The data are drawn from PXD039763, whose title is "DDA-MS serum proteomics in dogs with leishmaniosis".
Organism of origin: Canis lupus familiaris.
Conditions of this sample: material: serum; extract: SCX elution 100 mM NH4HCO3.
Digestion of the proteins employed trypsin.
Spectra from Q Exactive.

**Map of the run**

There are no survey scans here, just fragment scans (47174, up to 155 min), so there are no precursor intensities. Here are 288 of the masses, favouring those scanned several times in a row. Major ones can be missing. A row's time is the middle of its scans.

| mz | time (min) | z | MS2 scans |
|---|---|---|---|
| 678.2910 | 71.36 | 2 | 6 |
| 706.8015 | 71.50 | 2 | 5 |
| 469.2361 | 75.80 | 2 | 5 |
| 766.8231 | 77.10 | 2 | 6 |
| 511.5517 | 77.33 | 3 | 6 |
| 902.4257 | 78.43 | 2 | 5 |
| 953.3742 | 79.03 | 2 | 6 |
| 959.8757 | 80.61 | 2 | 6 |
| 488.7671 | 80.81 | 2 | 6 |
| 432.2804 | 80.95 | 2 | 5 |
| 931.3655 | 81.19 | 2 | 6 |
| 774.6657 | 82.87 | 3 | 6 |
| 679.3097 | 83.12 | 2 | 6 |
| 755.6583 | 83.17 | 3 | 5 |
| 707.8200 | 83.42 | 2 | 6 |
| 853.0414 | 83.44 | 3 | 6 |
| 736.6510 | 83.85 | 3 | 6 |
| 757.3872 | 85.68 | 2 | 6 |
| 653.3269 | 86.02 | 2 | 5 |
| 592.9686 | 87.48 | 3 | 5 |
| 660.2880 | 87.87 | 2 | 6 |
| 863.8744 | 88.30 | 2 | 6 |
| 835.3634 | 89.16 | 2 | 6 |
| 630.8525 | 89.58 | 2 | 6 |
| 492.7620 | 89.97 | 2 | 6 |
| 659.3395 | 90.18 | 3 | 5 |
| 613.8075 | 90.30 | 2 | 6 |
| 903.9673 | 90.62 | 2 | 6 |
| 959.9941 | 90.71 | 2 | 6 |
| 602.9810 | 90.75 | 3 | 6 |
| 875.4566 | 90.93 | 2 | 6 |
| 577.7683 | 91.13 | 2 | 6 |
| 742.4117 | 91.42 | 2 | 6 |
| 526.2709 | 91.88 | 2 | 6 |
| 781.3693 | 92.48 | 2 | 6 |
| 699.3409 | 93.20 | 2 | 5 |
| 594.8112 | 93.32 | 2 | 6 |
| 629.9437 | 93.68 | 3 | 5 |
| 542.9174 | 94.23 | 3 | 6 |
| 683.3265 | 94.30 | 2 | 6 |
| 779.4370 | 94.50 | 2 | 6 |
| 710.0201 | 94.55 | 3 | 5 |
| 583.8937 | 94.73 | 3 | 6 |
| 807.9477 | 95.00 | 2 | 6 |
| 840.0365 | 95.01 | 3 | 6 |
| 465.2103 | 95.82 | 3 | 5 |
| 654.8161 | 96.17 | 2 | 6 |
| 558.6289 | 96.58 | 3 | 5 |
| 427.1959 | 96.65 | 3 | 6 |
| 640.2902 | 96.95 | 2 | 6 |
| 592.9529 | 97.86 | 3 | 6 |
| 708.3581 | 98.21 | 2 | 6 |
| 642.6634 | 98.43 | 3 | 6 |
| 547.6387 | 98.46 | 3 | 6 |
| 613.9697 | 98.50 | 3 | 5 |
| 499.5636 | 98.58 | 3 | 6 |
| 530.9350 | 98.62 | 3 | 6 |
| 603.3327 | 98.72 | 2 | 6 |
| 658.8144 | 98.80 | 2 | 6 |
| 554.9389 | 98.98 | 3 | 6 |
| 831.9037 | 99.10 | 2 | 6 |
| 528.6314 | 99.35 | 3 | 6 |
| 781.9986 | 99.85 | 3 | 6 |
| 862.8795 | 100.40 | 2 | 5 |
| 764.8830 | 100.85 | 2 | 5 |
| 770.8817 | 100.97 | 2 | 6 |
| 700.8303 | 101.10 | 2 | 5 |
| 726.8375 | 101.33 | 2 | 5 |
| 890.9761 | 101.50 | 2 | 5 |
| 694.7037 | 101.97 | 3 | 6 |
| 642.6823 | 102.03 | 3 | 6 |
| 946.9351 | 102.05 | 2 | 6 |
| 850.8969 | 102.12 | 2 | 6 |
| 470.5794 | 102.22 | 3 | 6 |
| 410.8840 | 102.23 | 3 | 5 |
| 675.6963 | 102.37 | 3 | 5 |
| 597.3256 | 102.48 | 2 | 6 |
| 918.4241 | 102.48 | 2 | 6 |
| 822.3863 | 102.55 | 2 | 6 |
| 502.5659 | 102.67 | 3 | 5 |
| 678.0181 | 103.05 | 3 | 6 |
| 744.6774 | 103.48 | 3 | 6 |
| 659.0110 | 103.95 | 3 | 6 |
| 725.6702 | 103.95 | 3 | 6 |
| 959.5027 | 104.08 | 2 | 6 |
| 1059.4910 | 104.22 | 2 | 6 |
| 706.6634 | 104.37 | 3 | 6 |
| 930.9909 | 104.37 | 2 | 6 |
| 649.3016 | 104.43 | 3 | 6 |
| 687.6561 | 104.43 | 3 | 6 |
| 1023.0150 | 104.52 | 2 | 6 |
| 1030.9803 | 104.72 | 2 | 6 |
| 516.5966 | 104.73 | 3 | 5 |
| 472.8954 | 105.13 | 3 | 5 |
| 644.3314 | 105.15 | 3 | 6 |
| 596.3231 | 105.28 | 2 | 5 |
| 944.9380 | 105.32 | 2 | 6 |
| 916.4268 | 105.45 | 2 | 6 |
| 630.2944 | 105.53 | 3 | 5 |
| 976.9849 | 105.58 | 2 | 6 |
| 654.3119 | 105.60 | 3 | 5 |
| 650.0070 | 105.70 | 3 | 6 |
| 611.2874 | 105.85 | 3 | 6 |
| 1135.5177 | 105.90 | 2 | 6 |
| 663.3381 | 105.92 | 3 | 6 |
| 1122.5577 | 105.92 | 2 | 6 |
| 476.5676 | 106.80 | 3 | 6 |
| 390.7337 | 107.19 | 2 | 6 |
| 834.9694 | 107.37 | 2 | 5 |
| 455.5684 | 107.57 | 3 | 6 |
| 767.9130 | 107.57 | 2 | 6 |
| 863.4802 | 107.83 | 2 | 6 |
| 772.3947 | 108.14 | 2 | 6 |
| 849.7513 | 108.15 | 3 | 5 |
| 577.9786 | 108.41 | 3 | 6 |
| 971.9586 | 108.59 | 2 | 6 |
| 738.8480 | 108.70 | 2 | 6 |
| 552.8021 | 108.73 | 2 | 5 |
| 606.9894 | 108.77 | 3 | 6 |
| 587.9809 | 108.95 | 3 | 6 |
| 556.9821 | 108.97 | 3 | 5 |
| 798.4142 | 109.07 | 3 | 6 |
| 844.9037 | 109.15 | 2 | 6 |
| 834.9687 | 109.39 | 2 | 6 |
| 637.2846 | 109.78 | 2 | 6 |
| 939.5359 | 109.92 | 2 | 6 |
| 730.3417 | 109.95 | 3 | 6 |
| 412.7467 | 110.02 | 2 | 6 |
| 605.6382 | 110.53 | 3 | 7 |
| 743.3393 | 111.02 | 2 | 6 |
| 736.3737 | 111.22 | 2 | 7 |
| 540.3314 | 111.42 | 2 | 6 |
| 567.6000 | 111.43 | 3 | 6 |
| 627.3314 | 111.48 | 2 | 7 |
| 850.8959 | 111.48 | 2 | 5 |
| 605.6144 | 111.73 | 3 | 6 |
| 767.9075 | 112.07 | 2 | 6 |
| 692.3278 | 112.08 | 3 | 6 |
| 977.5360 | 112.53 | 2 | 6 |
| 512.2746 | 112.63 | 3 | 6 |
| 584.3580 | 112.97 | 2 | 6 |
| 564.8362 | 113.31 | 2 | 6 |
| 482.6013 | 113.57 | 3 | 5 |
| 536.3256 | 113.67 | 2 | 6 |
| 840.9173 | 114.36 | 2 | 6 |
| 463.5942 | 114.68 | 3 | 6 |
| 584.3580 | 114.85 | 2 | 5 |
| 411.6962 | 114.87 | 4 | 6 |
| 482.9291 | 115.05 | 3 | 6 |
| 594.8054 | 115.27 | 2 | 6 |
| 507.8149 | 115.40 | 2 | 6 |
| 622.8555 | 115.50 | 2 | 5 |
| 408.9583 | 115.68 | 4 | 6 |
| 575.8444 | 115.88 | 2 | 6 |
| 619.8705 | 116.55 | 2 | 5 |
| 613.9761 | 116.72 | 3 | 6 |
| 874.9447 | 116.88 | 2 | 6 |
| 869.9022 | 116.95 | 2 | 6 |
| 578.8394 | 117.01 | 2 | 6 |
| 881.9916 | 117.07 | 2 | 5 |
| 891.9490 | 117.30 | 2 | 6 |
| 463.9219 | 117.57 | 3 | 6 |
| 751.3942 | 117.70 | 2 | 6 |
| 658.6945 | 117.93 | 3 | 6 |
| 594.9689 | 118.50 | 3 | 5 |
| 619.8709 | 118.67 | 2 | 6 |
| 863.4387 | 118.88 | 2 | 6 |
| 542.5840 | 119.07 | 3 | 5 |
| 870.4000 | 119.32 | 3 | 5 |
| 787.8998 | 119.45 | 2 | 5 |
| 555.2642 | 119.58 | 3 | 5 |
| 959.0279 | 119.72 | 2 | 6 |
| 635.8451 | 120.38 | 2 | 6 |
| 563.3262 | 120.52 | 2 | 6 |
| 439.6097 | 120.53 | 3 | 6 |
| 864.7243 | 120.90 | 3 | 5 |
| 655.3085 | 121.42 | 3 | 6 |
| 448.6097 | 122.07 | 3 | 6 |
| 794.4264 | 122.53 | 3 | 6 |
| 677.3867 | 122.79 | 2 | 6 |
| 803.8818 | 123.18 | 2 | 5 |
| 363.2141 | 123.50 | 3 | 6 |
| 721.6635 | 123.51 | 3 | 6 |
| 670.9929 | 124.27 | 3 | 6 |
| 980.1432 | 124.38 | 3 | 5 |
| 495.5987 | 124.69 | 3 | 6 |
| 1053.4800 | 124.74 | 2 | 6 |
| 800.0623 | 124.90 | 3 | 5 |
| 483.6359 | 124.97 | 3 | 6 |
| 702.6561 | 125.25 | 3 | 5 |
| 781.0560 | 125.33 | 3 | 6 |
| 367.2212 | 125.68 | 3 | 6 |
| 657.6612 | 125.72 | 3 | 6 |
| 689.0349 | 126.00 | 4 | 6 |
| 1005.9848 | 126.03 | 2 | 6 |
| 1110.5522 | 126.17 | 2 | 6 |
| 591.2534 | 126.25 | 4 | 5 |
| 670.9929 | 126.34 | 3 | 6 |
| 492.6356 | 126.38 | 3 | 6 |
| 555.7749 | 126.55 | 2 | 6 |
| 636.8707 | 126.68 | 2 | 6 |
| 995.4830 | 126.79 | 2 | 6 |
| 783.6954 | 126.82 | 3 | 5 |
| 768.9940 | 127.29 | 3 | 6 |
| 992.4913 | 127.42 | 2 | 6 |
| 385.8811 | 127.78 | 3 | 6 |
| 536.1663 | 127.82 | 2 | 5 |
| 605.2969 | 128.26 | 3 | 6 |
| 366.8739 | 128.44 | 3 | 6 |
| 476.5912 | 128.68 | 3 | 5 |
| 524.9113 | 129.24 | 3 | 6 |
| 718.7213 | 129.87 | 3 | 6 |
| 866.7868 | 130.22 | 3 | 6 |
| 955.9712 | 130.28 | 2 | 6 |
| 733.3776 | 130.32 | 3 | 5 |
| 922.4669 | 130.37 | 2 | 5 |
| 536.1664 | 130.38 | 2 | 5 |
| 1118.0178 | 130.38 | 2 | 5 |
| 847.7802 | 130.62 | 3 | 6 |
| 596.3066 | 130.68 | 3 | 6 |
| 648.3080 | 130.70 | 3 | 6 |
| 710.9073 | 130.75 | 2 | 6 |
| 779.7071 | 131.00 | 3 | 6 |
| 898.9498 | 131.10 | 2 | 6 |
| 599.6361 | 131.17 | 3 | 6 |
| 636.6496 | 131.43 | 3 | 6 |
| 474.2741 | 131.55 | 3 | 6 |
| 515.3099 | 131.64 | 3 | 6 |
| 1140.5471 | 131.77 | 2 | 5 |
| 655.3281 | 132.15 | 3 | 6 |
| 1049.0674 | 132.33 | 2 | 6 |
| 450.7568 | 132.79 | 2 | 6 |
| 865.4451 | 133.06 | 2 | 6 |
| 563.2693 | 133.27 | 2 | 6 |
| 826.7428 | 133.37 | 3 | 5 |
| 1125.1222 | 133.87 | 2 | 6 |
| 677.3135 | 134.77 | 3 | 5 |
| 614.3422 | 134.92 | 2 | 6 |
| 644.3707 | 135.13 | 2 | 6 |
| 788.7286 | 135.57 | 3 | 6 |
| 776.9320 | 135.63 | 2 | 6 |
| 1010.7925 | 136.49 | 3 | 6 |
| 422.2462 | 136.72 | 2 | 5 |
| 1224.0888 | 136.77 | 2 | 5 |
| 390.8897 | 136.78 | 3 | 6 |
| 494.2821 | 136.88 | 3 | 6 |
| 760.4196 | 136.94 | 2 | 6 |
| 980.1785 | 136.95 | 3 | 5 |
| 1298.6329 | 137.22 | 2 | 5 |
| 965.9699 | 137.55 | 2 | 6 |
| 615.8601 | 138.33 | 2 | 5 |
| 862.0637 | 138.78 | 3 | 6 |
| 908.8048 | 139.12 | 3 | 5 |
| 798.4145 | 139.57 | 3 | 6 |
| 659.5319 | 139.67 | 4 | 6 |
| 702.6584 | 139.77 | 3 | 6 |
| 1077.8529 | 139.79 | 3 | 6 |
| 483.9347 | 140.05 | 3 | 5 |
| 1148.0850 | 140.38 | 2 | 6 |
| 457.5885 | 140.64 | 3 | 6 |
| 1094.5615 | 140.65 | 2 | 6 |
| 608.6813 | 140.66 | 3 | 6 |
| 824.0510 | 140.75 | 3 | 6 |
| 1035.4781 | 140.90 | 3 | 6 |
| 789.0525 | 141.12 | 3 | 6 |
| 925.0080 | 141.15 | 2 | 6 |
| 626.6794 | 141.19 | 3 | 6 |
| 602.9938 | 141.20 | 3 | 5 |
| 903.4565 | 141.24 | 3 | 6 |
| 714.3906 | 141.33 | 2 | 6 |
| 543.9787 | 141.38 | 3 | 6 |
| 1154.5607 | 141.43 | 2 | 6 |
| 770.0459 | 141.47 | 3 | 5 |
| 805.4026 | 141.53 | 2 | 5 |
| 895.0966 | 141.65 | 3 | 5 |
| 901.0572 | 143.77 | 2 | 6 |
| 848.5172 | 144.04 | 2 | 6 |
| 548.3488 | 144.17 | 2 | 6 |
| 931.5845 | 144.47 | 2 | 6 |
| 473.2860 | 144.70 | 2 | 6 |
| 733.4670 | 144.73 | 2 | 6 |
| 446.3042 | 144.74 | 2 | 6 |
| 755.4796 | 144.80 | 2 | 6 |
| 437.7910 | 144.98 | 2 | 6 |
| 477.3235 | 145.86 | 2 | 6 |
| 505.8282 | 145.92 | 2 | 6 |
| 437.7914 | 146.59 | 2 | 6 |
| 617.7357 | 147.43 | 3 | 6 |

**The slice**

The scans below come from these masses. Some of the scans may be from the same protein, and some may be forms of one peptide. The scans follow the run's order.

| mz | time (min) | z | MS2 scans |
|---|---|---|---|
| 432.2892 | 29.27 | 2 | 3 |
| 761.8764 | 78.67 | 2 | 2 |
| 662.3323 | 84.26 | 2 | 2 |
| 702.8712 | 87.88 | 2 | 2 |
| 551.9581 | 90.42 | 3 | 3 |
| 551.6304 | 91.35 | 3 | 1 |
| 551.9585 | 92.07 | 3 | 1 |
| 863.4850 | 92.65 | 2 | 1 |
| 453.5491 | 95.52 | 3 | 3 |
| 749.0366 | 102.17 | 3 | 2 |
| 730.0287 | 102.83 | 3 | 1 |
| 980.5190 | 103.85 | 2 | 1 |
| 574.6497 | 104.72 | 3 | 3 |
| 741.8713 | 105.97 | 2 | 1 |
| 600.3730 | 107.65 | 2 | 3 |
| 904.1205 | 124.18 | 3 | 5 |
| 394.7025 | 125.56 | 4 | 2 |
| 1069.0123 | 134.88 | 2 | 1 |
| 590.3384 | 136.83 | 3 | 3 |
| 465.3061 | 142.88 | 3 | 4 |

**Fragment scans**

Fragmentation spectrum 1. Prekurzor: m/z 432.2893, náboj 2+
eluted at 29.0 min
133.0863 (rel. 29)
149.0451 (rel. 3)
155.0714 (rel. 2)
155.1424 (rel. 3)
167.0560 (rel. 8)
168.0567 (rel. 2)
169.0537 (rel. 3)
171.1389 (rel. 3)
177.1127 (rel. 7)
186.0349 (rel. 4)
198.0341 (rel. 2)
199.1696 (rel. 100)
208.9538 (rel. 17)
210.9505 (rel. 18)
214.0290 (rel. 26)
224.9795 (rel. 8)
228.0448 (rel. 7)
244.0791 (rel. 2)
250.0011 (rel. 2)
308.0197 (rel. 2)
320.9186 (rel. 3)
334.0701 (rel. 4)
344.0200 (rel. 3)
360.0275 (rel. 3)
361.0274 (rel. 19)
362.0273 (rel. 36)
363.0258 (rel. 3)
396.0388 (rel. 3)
Identified fragments: none
Candidate: not identified

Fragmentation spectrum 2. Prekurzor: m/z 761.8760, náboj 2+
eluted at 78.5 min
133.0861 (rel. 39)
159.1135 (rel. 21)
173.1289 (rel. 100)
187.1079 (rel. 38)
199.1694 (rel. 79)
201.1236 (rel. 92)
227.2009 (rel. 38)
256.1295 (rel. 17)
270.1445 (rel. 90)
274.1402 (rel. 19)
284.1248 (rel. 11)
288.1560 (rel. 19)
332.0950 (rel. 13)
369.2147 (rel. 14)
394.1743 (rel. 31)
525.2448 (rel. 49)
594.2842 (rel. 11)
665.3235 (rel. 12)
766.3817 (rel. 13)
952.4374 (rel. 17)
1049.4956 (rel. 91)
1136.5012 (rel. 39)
Identified fragments: 394.1743 y3, 594.2842 y5, 665.3235 y6, 766.3817 y7, 952.4374 y9, 1049.4956 y10, 525.2448 y10^2+, 201.1236 b2, 288.1560 b3, 270.1445 b3-H2O, 369.2147 b4-H2O, 173.1289 a2, 159.1135 internal SV-CO, 187.1079 internal SV, 256.1295 internal SVS-H2O, 274.1402 internal SVS, 284.1248 internal PGE
Candidate: SLSVSPGETASISC[+57.0215]K (confidence 99%)
Source protein: Ig-like domain-containing protein (A0A8C0SM52)

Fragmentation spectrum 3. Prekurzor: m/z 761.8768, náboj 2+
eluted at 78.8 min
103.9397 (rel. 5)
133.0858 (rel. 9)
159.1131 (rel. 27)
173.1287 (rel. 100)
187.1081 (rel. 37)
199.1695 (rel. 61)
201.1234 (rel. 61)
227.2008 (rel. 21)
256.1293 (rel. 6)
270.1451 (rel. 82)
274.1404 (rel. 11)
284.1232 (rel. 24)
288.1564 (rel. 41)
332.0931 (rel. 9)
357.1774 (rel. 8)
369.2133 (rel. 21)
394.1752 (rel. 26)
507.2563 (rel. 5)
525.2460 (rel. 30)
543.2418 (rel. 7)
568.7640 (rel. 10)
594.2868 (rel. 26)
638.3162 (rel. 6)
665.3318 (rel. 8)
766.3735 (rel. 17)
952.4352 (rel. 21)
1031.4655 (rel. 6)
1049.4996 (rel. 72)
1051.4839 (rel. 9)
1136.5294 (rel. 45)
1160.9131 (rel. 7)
The same precursor as scan 2 and at about the same time. Recurring here: scan 2's b3, y3, y5, y6, y7, y9, y10 and y10^2+.
Identified fragments: 394.1752 y3, 507.2563 y4, 594.2868 y5, 665.3318 y6, 766.3735 y7, 952.4352 y9, 1049.4996 y10, 525.2460 y10^2+, 1136.5294 y11, 568.7640 y11^2+, 201.1234 b2, 288.1564 b3, 1031.4655 y10-H2O, 270.1451 b3-H2O, 369.2133 b4-H2O, 173.1287 a2, 159.1131 internal SV-CO, 187.1081 internal SV, 256.1293 internal SVS-H2O, 274.1404 internal SVS, 284.1232 internal PGE, 543.2418 internal PGETAS
Candidate: SLSVSPGETASISC[+57.0215]K (confidence 99%)
Source protein: Ig-like domain-containing protein (A0A8C0SM52)

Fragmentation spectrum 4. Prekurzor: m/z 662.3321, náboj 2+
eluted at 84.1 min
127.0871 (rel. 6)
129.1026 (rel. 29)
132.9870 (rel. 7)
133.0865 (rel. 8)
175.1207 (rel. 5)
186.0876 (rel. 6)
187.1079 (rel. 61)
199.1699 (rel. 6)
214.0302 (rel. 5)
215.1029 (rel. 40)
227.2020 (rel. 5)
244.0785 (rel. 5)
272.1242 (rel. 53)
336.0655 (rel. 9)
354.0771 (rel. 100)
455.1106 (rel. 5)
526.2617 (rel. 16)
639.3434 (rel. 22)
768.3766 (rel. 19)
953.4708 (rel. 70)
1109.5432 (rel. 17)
Identified fragments: 175.1207 y1, 526.2617 y4, 639.3434 y5, 768.3766 y6, 953.4708 y8, 1109.5432 y10, 215.1029 b2, 272.1242 b3, 187.1079 a2, 186.0876 internal GQ
Candidate: DVGVGQEITSYR (confidence 99%)
Source protein: hydroxyisourate hydrolase (LOC489647, A0A8C0MZB2)

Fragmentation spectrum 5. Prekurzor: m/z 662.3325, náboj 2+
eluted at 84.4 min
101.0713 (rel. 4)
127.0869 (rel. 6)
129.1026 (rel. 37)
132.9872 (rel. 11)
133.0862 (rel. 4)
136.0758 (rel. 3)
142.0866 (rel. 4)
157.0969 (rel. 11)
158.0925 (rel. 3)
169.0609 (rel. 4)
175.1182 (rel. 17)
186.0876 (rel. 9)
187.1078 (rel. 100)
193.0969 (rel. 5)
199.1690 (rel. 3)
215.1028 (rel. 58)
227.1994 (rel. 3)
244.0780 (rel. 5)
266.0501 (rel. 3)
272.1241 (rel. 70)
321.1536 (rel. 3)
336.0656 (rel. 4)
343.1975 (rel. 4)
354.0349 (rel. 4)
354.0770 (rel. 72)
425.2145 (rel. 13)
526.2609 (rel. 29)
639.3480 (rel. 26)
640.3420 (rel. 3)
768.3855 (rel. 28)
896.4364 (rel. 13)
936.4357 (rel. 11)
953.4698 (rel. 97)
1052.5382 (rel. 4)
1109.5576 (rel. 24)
Same precursor as scan 4 and at about the same time. Shared peaks include that scan's b2, b3, y1, y4, y5, y6, y8 and y10.
Identified fragments: 175.1182 y1, 425.2145 y3, 526.2609 y4, 639.3480 y5, 768.3855 y6, 953.4698 y8, 1052.5382 y9, 1109.5576 y10, 215.1028 b2, 272.1241 b3, 158.0925 y1-NH3, 321.1536 y2-NH3, 936.4357 y8-NH3, 187.1078 a2, 129.1026 internal VG-CO, 157.0969 internal VG, 186.0876 internal GQ, 101.0713 immonium Q, 136.0758 immonium Y
Candidate: DVGVGQEITSYR (confidence 99%)
Source protein: hydroxyisourate hydrolase (LOC489647, A0A8C0MZB2)

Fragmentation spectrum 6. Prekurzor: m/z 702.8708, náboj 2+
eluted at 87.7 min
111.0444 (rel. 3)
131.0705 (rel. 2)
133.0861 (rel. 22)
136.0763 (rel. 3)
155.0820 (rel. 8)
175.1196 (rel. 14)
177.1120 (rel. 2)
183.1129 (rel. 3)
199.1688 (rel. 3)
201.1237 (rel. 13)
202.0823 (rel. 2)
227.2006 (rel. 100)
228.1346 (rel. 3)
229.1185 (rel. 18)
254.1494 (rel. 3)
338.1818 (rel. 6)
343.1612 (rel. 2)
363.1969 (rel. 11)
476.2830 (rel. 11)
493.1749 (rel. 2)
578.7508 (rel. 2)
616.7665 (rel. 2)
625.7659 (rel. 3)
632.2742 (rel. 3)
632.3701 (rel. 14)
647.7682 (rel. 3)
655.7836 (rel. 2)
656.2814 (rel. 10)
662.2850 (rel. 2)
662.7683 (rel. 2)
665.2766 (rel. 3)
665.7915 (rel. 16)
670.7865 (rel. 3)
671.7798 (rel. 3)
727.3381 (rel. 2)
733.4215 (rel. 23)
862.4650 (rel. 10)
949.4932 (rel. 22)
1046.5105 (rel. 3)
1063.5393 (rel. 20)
Identified fragments: 175.1196 y1, 363.1969 y3, 476.2830 y4, 632.3701 y6, 733.4215 y7, 862.4650 y8, 949.4932 y9, 1063.5393 y10, 229.1185 b2, 1046.5105 y10-NH3, 201.1237 a2, 202.0823 internal NS, 228.1346 internal IN, 343.1612 internal DIN
Candidate: LDINSETGVISTR (confidence 99%)
Source protein: hydroxyisourate hydrolase (LOC489647, A0A8C0MZB2)

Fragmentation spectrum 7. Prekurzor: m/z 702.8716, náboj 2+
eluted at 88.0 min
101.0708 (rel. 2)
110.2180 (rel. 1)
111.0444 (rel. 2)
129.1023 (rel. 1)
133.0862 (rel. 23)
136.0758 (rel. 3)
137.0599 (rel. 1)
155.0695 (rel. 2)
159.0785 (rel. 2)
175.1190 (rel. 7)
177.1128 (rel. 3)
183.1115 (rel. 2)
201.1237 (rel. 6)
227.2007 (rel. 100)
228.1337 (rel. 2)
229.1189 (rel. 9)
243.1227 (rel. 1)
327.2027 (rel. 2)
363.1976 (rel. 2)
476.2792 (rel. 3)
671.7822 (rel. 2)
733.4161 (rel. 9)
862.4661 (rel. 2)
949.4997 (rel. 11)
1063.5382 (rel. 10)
The same precursor as scan 6 and at about the same time. Shared peaks include scan 6's b2, y1, y3, y4, y7, y8, y9 and y10.
Identified fragments: 175.1190 y1, 363.1976 y3, 476.2792 y4, 733.4161 y7, 862.4661 y8, 949.4997 y9, 1063.5382 y10, 229.1189 b2, 201.1237 a2
Candidate: LDINSETGVISTR (confidence 99%)
Source protein: hydroxyisourate hydrolase (LOC489647, A0A8C0MZB2)

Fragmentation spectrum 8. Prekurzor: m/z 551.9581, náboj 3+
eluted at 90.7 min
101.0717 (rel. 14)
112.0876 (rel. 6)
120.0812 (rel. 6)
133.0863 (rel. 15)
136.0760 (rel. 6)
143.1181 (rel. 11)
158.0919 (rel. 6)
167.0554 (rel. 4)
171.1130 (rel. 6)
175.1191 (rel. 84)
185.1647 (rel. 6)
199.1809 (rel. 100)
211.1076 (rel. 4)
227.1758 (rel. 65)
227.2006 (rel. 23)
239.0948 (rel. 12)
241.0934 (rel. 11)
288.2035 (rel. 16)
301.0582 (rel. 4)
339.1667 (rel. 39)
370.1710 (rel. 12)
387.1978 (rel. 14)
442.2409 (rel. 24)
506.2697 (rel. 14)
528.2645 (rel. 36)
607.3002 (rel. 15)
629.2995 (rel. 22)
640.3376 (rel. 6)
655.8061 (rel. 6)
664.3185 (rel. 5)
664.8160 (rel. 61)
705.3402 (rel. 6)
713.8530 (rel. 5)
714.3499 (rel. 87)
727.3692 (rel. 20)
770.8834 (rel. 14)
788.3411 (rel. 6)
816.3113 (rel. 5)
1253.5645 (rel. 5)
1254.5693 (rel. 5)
Identified fragments: 175.1191 y1, 387.1978 y3, 727.3692 y7, 442.2409 y8^2+, 528.2645 y10^2+, 607.3002 y12^2+, 664.8160 y13^2+, 714.3499 y14^2+, 770.8834 y15^2+, 227.1758 b2, 158.0919 y1-NH3, 370.1710 y3-NH3, 655.8061 y13-H2O^2+, 705.3402 y14-H2O^2+, 199.1809 a2, 112.0876 immonium R-NH3
Candidate: LLVDGTGN[+0.9840]RPSGVPDR (confidence 98%)
Source protein: Ig-like domain-containing protein (A0A8C0NWQ4)

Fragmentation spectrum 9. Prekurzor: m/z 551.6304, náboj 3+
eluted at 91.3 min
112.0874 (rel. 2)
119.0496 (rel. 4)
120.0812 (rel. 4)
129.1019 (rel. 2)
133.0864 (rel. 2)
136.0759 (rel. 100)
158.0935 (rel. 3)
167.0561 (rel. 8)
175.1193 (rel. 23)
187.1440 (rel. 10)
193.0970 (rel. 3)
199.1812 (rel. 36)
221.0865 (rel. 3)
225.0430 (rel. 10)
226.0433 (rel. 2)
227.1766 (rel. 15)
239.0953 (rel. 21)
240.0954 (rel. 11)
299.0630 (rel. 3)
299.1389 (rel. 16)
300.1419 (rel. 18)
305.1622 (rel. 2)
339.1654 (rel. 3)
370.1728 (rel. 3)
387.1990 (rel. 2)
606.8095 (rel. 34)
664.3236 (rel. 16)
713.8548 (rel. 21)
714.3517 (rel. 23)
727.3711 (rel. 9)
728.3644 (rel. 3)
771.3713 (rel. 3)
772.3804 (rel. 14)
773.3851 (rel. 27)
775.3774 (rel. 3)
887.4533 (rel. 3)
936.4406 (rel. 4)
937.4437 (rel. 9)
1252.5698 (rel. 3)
Against scan 8, the neutral mass is about 0.98 Da lighter. Recurring here: scan 8's b2, y1, y3 and y7. Moved by the same mass, divided by the ion's charge: that scan's y12^2+ to 606.8095, y13^2+ to 664.3236, y14^2+ to 713.8548.
Identified fragments: 175.1193 y1, 387.1990 y3, 727.3711 y7, 606.8095 y12^2+, 664.3236 y13^2+, 713.8548 y14^2+, 227.1766 b2, 158.0935 y1-NH3, 370.1728 y3-NH3, 199.1812 a2, 112.0874 immonium R-NH3, 714.3517 y14^2+ isotope
Candidate: LLVDGTGNRPSGVPDR (confidence 90%)
Source protein: Ig-like domain-containing protein (A0A8C0NWQ4)

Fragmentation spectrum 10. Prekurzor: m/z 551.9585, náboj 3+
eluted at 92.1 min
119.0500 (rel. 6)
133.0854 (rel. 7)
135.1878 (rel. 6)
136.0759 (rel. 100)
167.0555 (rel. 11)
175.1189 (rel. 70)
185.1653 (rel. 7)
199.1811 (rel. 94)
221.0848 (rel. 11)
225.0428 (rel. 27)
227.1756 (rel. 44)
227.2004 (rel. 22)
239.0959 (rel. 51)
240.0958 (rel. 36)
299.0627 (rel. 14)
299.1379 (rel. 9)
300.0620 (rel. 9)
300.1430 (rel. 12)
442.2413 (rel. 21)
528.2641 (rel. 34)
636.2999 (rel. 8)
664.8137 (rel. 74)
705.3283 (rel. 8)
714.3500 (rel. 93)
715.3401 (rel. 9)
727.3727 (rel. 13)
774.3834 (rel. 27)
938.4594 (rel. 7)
The same precursor as scan 8. Shared peaks include scan 8's b2, y1, y7, y8^2+, y10^2+, y13^2+ and y14^2+.
Identified fragments: 175.1189 y1, 727.3727 y7, 442.2413 y8^2+, 528.2641 y10^2+, 664.8137 y13^2+, 714.3500 y14^2+, 227.1756 b2, 199.1811 a2
Candidate: LLVDGTGN[+0.9840]RPSGVPDR (confidence 90%)
Source protein: Ig-like domain-containing protein (A0A8C0NWQ4)

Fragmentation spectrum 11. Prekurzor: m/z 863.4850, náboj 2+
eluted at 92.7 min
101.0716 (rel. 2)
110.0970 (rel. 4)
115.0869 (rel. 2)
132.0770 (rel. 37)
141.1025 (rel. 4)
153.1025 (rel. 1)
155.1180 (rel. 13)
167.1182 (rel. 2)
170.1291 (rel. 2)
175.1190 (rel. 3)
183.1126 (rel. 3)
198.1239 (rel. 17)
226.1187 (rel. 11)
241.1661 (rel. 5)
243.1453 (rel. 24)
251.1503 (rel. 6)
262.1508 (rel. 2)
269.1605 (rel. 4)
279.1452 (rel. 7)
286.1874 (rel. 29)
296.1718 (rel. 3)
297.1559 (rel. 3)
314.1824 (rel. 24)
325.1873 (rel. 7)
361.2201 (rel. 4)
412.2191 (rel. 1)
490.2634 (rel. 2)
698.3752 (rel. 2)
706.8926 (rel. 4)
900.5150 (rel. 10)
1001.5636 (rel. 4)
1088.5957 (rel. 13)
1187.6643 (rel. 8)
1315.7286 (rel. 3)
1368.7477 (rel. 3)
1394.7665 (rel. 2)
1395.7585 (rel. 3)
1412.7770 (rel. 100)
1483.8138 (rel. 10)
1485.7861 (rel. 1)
Identified fragments: none
Candidate: no confident match

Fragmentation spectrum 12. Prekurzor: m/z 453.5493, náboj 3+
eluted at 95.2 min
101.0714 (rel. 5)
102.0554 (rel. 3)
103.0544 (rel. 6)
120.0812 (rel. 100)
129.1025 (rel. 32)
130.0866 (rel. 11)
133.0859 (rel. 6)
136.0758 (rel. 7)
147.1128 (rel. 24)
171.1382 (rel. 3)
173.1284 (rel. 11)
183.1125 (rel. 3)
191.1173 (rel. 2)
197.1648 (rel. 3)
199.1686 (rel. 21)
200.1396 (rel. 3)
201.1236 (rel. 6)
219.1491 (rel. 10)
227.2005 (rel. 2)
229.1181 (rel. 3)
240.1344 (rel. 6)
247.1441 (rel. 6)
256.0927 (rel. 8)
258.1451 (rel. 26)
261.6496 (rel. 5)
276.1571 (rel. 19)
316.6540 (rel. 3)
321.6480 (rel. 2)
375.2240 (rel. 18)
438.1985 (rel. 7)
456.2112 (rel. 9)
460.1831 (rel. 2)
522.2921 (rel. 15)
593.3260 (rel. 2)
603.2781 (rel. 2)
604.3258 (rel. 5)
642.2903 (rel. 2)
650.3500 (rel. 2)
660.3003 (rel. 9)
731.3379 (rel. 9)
Identified fragments: 147.1128 y1, 276.1571 y2, 375.2240 y3, 522.2921 y4, 261.6496 y4^2+, 593.3260 y5, 129.1025 y1-H2O, 130.0866 y1-NH3, 258.1451 y2-H2O, 201.1236 internal VE-CO, 219.1491 internal FV-CO, 229.1181 internal VE, 247.1441 internal FV, 102.0554 immonium E, 120.0812 immonium F
Candidate: AVM[+15.9949]DDFAAFVEK (confidence 90%)
Source protein: Albumin (ALB, P02768, Homo sapiens), a common contaminant

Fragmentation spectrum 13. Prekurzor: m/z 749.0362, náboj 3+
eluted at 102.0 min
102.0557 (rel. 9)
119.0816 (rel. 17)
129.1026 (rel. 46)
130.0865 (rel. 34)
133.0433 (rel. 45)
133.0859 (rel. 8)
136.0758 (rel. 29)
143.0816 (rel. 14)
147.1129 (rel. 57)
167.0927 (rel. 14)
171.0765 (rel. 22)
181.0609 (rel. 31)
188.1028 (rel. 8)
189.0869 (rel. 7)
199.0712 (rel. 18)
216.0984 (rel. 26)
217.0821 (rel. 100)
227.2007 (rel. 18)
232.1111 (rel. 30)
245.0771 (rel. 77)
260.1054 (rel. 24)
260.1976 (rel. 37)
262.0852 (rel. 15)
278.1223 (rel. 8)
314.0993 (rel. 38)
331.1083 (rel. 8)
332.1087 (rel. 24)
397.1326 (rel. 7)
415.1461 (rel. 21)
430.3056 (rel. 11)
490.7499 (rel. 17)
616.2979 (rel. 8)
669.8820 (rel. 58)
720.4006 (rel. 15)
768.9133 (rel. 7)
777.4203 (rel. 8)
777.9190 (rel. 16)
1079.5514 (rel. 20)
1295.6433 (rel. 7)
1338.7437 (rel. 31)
Identified fragments: 147.1129 y1, 260.1976 y2, 430.3056 y4, 1338.7437 y12, 669.8820 y12^2+, 720.4006 y13^2+, 777.4203 y14^2+, 245.0771 b2, 332.1087 b3, 129.1026 y1-H2O, 130.0865 y1-NH3, 768.9133 y14-NH3^2+, 314.0993 b3-H2O, 415.1461 b4-H2O, 217.0821 a2, 171.0765 internal ST-H2O, 188.1028 internal NT-CO, 189.0869 internal ST, 216.0984 internal NT, 232.1111 internal C[+57.0215]V-CO, 260.1054 internal C[+57.0215]V, 262.0852 internal TC[+57.0215], 102.0557 immonium E, 133.0433 immonium C(cam), 136.0758 immonium Y
Candidate: DESTC[+57.0215]VNTPAQGH[+57.0215]YVVAVIK (confidence 35%)
Source protein: Transferrin-like domain-containing protein (LOC477072, A0A8I3SCJ9), if the peptide is right

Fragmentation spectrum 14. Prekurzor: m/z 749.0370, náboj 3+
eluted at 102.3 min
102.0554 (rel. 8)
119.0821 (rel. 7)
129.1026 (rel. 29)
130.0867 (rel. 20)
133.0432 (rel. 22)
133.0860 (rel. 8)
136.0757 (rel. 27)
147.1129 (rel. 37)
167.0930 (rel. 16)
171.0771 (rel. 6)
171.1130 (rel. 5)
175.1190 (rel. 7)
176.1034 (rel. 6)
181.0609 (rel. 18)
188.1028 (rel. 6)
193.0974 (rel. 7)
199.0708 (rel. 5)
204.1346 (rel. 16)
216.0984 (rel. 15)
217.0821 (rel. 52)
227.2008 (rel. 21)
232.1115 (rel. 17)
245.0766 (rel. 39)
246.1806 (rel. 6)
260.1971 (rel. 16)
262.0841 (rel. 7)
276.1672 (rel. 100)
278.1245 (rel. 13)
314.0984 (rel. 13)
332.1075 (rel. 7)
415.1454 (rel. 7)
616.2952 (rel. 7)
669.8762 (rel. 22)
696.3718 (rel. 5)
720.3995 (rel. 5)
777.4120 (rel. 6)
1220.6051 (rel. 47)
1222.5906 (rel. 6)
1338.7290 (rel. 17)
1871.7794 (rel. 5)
Identified fragments: 147.1129 y1, 260.1971 y2, 1338.7290 y12, 669.8762 y12^2+, 720.3995 y13^2+, 777.4120 y14^2+, 245.0766 b2, 332.1075 b3, 129.1026 y1-H2O, 130.0867 y1-NH3, 314.0984 b3-H2O, 415.1454 b4-H2O, 217.0821 a2, 102.0554 immonium E, 133.0432 immonium C(cam), 136.0757 immonium Y
Candidate: DESTC[+57.0215]VNTPAQGH[+57.0215]YVVAVIK (confidence 35%)
Source protein: Transferrin-like domain-containing protein (LOC477072, A0A8I3SCJ9), if the peptide is right

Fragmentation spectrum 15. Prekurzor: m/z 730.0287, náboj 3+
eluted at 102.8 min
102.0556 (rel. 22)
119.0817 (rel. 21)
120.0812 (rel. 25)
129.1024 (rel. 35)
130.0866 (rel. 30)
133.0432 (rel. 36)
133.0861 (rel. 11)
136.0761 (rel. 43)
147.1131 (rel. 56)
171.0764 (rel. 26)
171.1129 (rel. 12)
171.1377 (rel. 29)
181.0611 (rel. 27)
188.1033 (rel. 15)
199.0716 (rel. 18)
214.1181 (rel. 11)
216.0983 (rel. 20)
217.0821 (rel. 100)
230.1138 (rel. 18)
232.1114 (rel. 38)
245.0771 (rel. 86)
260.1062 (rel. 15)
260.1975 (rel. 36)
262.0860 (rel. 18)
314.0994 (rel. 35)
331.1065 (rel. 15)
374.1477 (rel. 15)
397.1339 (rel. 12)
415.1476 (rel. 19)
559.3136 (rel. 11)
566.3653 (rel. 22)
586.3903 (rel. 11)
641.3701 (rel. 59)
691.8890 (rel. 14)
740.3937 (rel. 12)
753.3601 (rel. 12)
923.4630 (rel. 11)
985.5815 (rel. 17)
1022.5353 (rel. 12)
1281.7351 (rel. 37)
Identified fragments: 147.1131 y1, 260.1975 y2, 985.5815 y9, 1281.7351 y12, 641.3701 y12^2+, 691.8890 y13^2+, 245.0771 b2, 129.1024 y1-H2O, 130.0866 y1-NH3, 314.0994 b3-H2O, 415.1476 b4-H2O, 217.0821 a2, 171.1129 internal VA, 188.1033 internal NT-CO, 214.1181 internal VN, 216.0983 internal NT, 232.1114 internal C[+57.0215]V-CO, 260.1062 internal C[+57.0215]V, 262.0860 internal TC[+57.0215], 374.1477 internal C[+57.0215]VN, 102.0556 immonium E, 133.0432 immonium C(cam), 136.0761 immonium Y
Candidate: DESTC[+57.0215]VNTPAQGHYVVAVIK (confidence 90%)
Source protein: Transferrin-like domain-containing protein (LOC477072, A0A8I3SCJ9)

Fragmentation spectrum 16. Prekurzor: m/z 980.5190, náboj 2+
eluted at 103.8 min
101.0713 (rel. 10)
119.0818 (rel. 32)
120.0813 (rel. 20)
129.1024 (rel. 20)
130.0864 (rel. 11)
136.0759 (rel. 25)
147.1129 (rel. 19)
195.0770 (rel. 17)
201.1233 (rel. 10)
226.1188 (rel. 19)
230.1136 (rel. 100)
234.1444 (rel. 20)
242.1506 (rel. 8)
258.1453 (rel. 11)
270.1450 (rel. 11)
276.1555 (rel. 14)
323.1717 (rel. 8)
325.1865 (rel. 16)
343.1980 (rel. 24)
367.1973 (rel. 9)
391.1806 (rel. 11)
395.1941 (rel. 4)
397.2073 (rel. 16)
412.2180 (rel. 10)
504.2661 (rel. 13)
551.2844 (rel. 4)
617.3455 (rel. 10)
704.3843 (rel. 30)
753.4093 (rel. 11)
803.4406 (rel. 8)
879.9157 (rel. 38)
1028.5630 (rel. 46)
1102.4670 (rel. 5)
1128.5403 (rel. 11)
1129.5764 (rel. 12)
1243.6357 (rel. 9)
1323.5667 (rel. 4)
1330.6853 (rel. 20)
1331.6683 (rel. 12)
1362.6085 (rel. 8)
Identified fragments: 147.1129 y1, 276.1555 y2, 391.1806 y3, 504.2661 y4, 617.3455 y5, 704.3843 y6, 1028.5630 y9, 1330.6853 y12, 230.1136 b2, 343.1980 b3, 129.1024 y1-H2O, 130.0864 y1-NH3, 258.1453 y2-H2O, 325.1865 b3-H2O, 412.2180 b4-H2O, 201.1233 internal LS, 226.1188 internal PQ, 242.1506 internal QL, 101.0713 immonium Q
Candidate: TQLSSLSNTPQVSLLDEK (confidence 99%)
Source protein: Complement factor I (CFI, A0A8I3Q318)

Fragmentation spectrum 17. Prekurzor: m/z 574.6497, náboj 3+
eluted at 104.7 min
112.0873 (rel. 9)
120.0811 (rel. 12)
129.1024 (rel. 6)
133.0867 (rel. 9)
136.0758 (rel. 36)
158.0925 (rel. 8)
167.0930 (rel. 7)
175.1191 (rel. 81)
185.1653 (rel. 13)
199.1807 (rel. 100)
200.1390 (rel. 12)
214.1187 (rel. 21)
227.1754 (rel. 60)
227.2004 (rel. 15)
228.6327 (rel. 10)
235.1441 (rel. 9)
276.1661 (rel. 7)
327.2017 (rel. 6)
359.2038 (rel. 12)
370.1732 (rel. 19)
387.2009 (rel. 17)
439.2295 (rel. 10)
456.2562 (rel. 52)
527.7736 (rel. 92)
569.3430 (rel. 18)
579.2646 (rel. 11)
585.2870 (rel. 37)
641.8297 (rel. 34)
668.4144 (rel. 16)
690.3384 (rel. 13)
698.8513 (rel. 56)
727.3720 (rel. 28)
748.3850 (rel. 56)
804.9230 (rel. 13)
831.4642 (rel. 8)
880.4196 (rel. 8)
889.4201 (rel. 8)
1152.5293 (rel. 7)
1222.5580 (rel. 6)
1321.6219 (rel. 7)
Identified fragments: 175.1191 y1, 387.2009 y3, 585.2870 y10^2+, 748.3850 y13^2+, 804.9230 y14^2+, 227.1754 b2, 158.0925 y1-NH3, 370.1732 y3-NH3, 199.1807 a2, 327.2017 internal NLV, 112.0873 immonium R-NH3
Candidate: LINLVSNRD[+57.0215]PGVPDR (confidence 35%)
Source protein: Ig-like domain-containing protein (A0A8C0SM52), if the peptide is right

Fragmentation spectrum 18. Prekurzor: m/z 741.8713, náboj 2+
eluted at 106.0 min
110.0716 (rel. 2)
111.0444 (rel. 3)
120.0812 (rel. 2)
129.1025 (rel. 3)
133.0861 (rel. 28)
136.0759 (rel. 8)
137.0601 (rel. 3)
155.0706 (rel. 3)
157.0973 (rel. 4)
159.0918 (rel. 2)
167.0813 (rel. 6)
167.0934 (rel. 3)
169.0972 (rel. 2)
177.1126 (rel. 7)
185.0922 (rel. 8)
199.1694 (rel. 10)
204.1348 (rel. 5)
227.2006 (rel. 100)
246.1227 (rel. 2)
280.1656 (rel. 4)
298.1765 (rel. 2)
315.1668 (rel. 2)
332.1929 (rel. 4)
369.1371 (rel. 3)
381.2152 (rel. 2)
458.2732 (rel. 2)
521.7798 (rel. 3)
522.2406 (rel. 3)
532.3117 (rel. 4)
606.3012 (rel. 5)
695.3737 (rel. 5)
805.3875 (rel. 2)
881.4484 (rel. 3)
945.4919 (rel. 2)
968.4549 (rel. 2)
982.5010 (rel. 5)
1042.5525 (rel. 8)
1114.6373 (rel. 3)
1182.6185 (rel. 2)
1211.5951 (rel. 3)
Identified fragments: 204.1348 y2, 332.1929 y3, 532.3117 y5, 695.3737 y6, 881.4484 y7, 982.5010 y8, 1182.6185 y10, 129.1025 y1-H2O, 315.1668 y3-NH3, 369.1371 b4-H2O, 136.0759 immonium Y, 159.0918 immonium W
Candidate: SDPSLTWYSLQGK via the M+1 peak (confidence 98%)
Source protein: Transferrin-like domain-containing protein (LOC477072, A0A8I3SCJ9)

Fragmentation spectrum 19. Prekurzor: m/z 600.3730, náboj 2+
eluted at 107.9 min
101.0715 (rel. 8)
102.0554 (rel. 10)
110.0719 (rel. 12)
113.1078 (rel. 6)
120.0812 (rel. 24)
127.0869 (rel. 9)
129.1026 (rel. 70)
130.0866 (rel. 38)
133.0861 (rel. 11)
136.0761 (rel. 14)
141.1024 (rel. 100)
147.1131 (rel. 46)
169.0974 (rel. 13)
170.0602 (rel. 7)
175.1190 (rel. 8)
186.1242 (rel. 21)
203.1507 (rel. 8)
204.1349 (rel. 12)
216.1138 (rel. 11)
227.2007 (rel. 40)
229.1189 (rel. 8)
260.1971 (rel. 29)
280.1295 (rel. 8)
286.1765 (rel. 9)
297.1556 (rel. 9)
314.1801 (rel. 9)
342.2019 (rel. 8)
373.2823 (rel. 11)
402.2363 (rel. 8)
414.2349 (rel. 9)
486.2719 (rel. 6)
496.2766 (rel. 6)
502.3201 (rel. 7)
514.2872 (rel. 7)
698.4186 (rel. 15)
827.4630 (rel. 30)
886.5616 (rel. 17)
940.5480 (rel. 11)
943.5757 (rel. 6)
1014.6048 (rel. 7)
Identified fragments: 147.1131 y1, 260.1971 y2, 373.2823 y3, 502.3201 y4, 943.5757 y8, 698.4186 b6, 827.4630 b7, 414.2349 b7^2+, 940.5480 b8, 129.1026 y1-H2O, 130.0866 y1-NH3, 101.0715 a1, 102.0554 immonium E
Candidate: QKSIQIELLK (confidence 85%)
Source protein: Leucine-rich repeat and coiled-coil domain-containing protein 1 (LRRCC1, A0A8C0MYX2)

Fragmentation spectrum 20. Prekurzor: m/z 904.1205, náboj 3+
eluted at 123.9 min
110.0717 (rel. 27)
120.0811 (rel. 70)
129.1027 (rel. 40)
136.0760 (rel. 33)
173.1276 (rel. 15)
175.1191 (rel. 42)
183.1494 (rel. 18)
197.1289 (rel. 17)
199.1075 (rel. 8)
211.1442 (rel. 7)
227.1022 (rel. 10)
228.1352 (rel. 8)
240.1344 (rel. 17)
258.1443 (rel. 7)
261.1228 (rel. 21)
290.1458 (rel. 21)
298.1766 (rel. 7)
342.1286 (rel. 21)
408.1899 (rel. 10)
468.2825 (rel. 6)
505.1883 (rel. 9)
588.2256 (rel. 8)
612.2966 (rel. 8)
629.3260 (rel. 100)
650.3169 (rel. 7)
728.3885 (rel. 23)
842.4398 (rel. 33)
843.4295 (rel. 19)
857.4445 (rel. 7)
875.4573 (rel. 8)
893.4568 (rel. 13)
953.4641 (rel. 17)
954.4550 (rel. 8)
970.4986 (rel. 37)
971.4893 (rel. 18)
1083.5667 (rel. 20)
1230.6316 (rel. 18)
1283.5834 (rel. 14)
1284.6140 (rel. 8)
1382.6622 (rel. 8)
Identified fragments: 175.1191 y1, 290.1458 y2, 629.3260 y5, 728.3885 y6, 842.4398 y7, 970.4986 y8, 1083.5667 y9, 1230.6316 y10, 258.1443 b2, 875.4573 b7, 612.2966 y5-NH3, 953.4641 y8-NH3, 240.1344 b2-H2O, 857.4445 b7-H2O, 183.1494 internal PI-CO, 197.1289 internal VP, 199.1075 internal PE-CO, 211.1442 internal PI, 227.1022 internal PE, 261.1228 internal PY, 342.1286 internal PED, 408.1899 internal PYF, 505.1883 internal PEDY, 120.0811 immonium F, 136.0760 immonium Y
Candidate: EKPYFPIPEDYTFIQNVPLEDR (confidence 90%)
Source protein: Heterogeneous nuclear ribonucleoprotein U (HNRNPU, A0A8C0Q5X6)

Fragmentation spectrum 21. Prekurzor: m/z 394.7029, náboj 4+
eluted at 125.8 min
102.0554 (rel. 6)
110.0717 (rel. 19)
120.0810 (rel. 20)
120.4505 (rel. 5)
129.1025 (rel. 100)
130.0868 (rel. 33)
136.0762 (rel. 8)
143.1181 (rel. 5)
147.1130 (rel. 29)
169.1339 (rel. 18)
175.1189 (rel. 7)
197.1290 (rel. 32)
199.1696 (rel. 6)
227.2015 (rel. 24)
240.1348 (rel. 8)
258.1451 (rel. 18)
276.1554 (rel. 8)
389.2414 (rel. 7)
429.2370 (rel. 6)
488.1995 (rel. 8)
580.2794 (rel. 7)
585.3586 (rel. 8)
Identified fragments: 147.1130 y1, 276.1554 y2, 129.1025 b2^2+, 130.0868 y1-NH3, 258.1451 y2-H2O, 102.0554 immonium E
Candidate: KKQEAEENEITEK (confidence 80%)
Source protein: Ubiquitin carboxyl-terminal hydrolase 8 (USP8, A0A8C0PZZ2), if the peptide is right

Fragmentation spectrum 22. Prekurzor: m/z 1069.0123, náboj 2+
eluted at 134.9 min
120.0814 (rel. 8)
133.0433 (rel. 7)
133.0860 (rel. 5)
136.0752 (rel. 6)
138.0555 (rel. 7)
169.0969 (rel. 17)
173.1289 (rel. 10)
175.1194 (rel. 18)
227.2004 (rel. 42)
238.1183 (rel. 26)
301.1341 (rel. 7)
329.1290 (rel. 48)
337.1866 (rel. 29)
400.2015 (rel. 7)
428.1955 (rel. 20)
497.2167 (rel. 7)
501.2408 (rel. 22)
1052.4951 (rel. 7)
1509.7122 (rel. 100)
Identified fragments: 175.1194 y1, 501.2408 y4, 1052.4951 y8, 1509.7122 y12, 173.1289 a2, 169.0969 internal PA, 329.1290 internal PAC[+57.0215], 428.1955 internal PAC[+57.0215]V, 120.0814 immonium F, 133.0433 immonium C(cam), 136.0752 immonium Y
Candidate: SIPAC[+57.0215]VPWSSYLFQPNDR (confidence 60%)
Source protein: Complement factor I (CFI, A0A8I3Q318), if the peptide is right

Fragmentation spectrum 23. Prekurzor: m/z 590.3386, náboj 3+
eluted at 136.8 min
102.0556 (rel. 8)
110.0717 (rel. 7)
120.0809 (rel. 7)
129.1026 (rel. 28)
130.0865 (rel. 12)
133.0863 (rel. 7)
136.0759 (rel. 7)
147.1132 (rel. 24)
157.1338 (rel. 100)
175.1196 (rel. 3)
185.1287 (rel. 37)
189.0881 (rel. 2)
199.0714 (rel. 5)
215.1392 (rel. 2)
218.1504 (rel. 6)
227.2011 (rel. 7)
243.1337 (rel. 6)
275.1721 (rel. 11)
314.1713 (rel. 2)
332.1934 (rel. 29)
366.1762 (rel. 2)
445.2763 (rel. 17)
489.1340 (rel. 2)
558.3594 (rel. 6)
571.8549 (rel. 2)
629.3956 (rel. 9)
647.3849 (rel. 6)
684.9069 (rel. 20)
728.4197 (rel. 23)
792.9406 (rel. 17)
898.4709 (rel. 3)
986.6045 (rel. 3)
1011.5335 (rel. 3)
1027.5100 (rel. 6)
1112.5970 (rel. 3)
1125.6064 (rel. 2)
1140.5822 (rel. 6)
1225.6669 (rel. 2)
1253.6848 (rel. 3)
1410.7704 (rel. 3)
Identified fragments: none
Candidate: unassigned

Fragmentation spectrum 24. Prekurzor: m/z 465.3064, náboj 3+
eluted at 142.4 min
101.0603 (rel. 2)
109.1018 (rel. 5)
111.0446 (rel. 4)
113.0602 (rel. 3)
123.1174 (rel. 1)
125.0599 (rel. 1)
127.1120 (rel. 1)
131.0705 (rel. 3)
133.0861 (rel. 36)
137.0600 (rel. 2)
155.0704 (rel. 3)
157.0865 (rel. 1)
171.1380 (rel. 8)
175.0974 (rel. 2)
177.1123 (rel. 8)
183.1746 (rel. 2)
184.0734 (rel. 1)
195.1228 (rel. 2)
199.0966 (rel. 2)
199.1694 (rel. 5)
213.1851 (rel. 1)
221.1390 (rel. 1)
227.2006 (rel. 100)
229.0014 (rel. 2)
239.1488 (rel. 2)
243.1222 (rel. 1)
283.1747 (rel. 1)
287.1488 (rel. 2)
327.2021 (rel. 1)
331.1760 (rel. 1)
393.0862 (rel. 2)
Identified fragments: none
Candidate: no confident match

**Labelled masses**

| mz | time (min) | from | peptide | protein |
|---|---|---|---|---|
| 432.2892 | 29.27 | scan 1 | unassigned | - |
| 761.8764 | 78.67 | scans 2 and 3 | SLSVSPGETASISC[+57.0215]K | Ig-like domain-containing protein (A0A8C0SM52) |
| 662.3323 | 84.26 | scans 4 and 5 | DVGVGQEITSYR | hydroxyisourate hydrolase (A0A8C0MZB2) |
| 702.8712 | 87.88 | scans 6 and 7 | LDINSETGVISTR | hydroxyisourate hydrolase (A0A8C0MZB2) |
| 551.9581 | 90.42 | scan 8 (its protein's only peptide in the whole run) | LLVDGTGN[+0.9840]RPSGVPDR | Ig-like domain-containing protein (A0A8C0NWQ4) (rests on one peptide) |
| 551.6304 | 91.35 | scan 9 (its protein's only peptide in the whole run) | LLVDGTGNRPSGVPDR | Ig-like domain-containing protein (A0A8C0NWQ4) (rests on one peptide) |
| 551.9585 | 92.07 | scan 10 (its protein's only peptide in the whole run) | LLVDGTGN[+0.9840]RPSGVPDR | Ig-like domain-containing protein (A0A8C0NWQ4) (rests on one peptide) |
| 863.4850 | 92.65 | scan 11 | unassigned | - |
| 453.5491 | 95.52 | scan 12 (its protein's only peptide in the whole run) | AVM[+15.9949]DDFAAFVEK | ALB of Homo sapiens, a contaminant (rests on one peptide) |
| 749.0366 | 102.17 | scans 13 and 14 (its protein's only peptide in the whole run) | DESTC[+57.0215]VNTPAQGH[+57.0215]YVVAVIK (only a guess) | Transferrin-like domain-containing protein (A0A8I3SCJ9), if the peptide is right (rests on one peptide) |
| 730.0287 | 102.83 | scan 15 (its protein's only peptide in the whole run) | DESTC[+57.0215]VNTPAQGHYVVAVIK | Transferrin-like domain-containing protein (A0A8I3SCJ9) (rests on one peptide) |
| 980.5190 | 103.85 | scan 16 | TQLSSLSNTPQVSLLDEK | CFI |
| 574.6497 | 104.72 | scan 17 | LINLVSNRD[+57.0215]PGVPDR (only a guess) | Ig-like domain-containing protein (A0A8C0SM52), if the peptide is right |
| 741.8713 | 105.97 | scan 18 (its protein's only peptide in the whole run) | SDPSLTWYSLQGK via the M+1 peak | Transferrin-like domain-containing protein (A0A8I3SCJ9) (rests on one peptide) |
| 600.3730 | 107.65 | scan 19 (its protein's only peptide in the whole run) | QKSIQIELLK | LRRCC1 (rests on one peptide) |
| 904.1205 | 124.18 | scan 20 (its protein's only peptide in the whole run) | EKPYFPIPEDYTFIQNVPLEDR | HNRNPU (rests on one peptide) |
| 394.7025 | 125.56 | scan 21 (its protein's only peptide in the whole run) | KKQEAEENEITEK (uncertain) | USP8, if the peptide is right (rests on one peptide) |
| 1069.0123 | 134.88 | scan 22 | SIPAC[+57.0215]VPWSSYLFQPNDR (uncertain) | CFI, if the peptide is right |
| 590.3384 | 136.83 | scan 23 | unassigned | - |
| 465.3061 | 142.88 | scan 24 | unassigned | - |

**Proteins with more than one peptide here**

- Scans 4, 5, 6 and 7: 2 peptides of hydroxyisourate hydrolase (LOC489647, A0A8C0MZB2). These scans cover residues 480-491 and 515-527 of its 770 residues.
- Scans 15 and 18: 2 peptides of Transferrin-like domain-containing protein (LOC477072, A0A8I3SCJ9). These scans cover residues 433-452 and 454-466 of its 775 residues. Scans 13 and 14 may belong here too.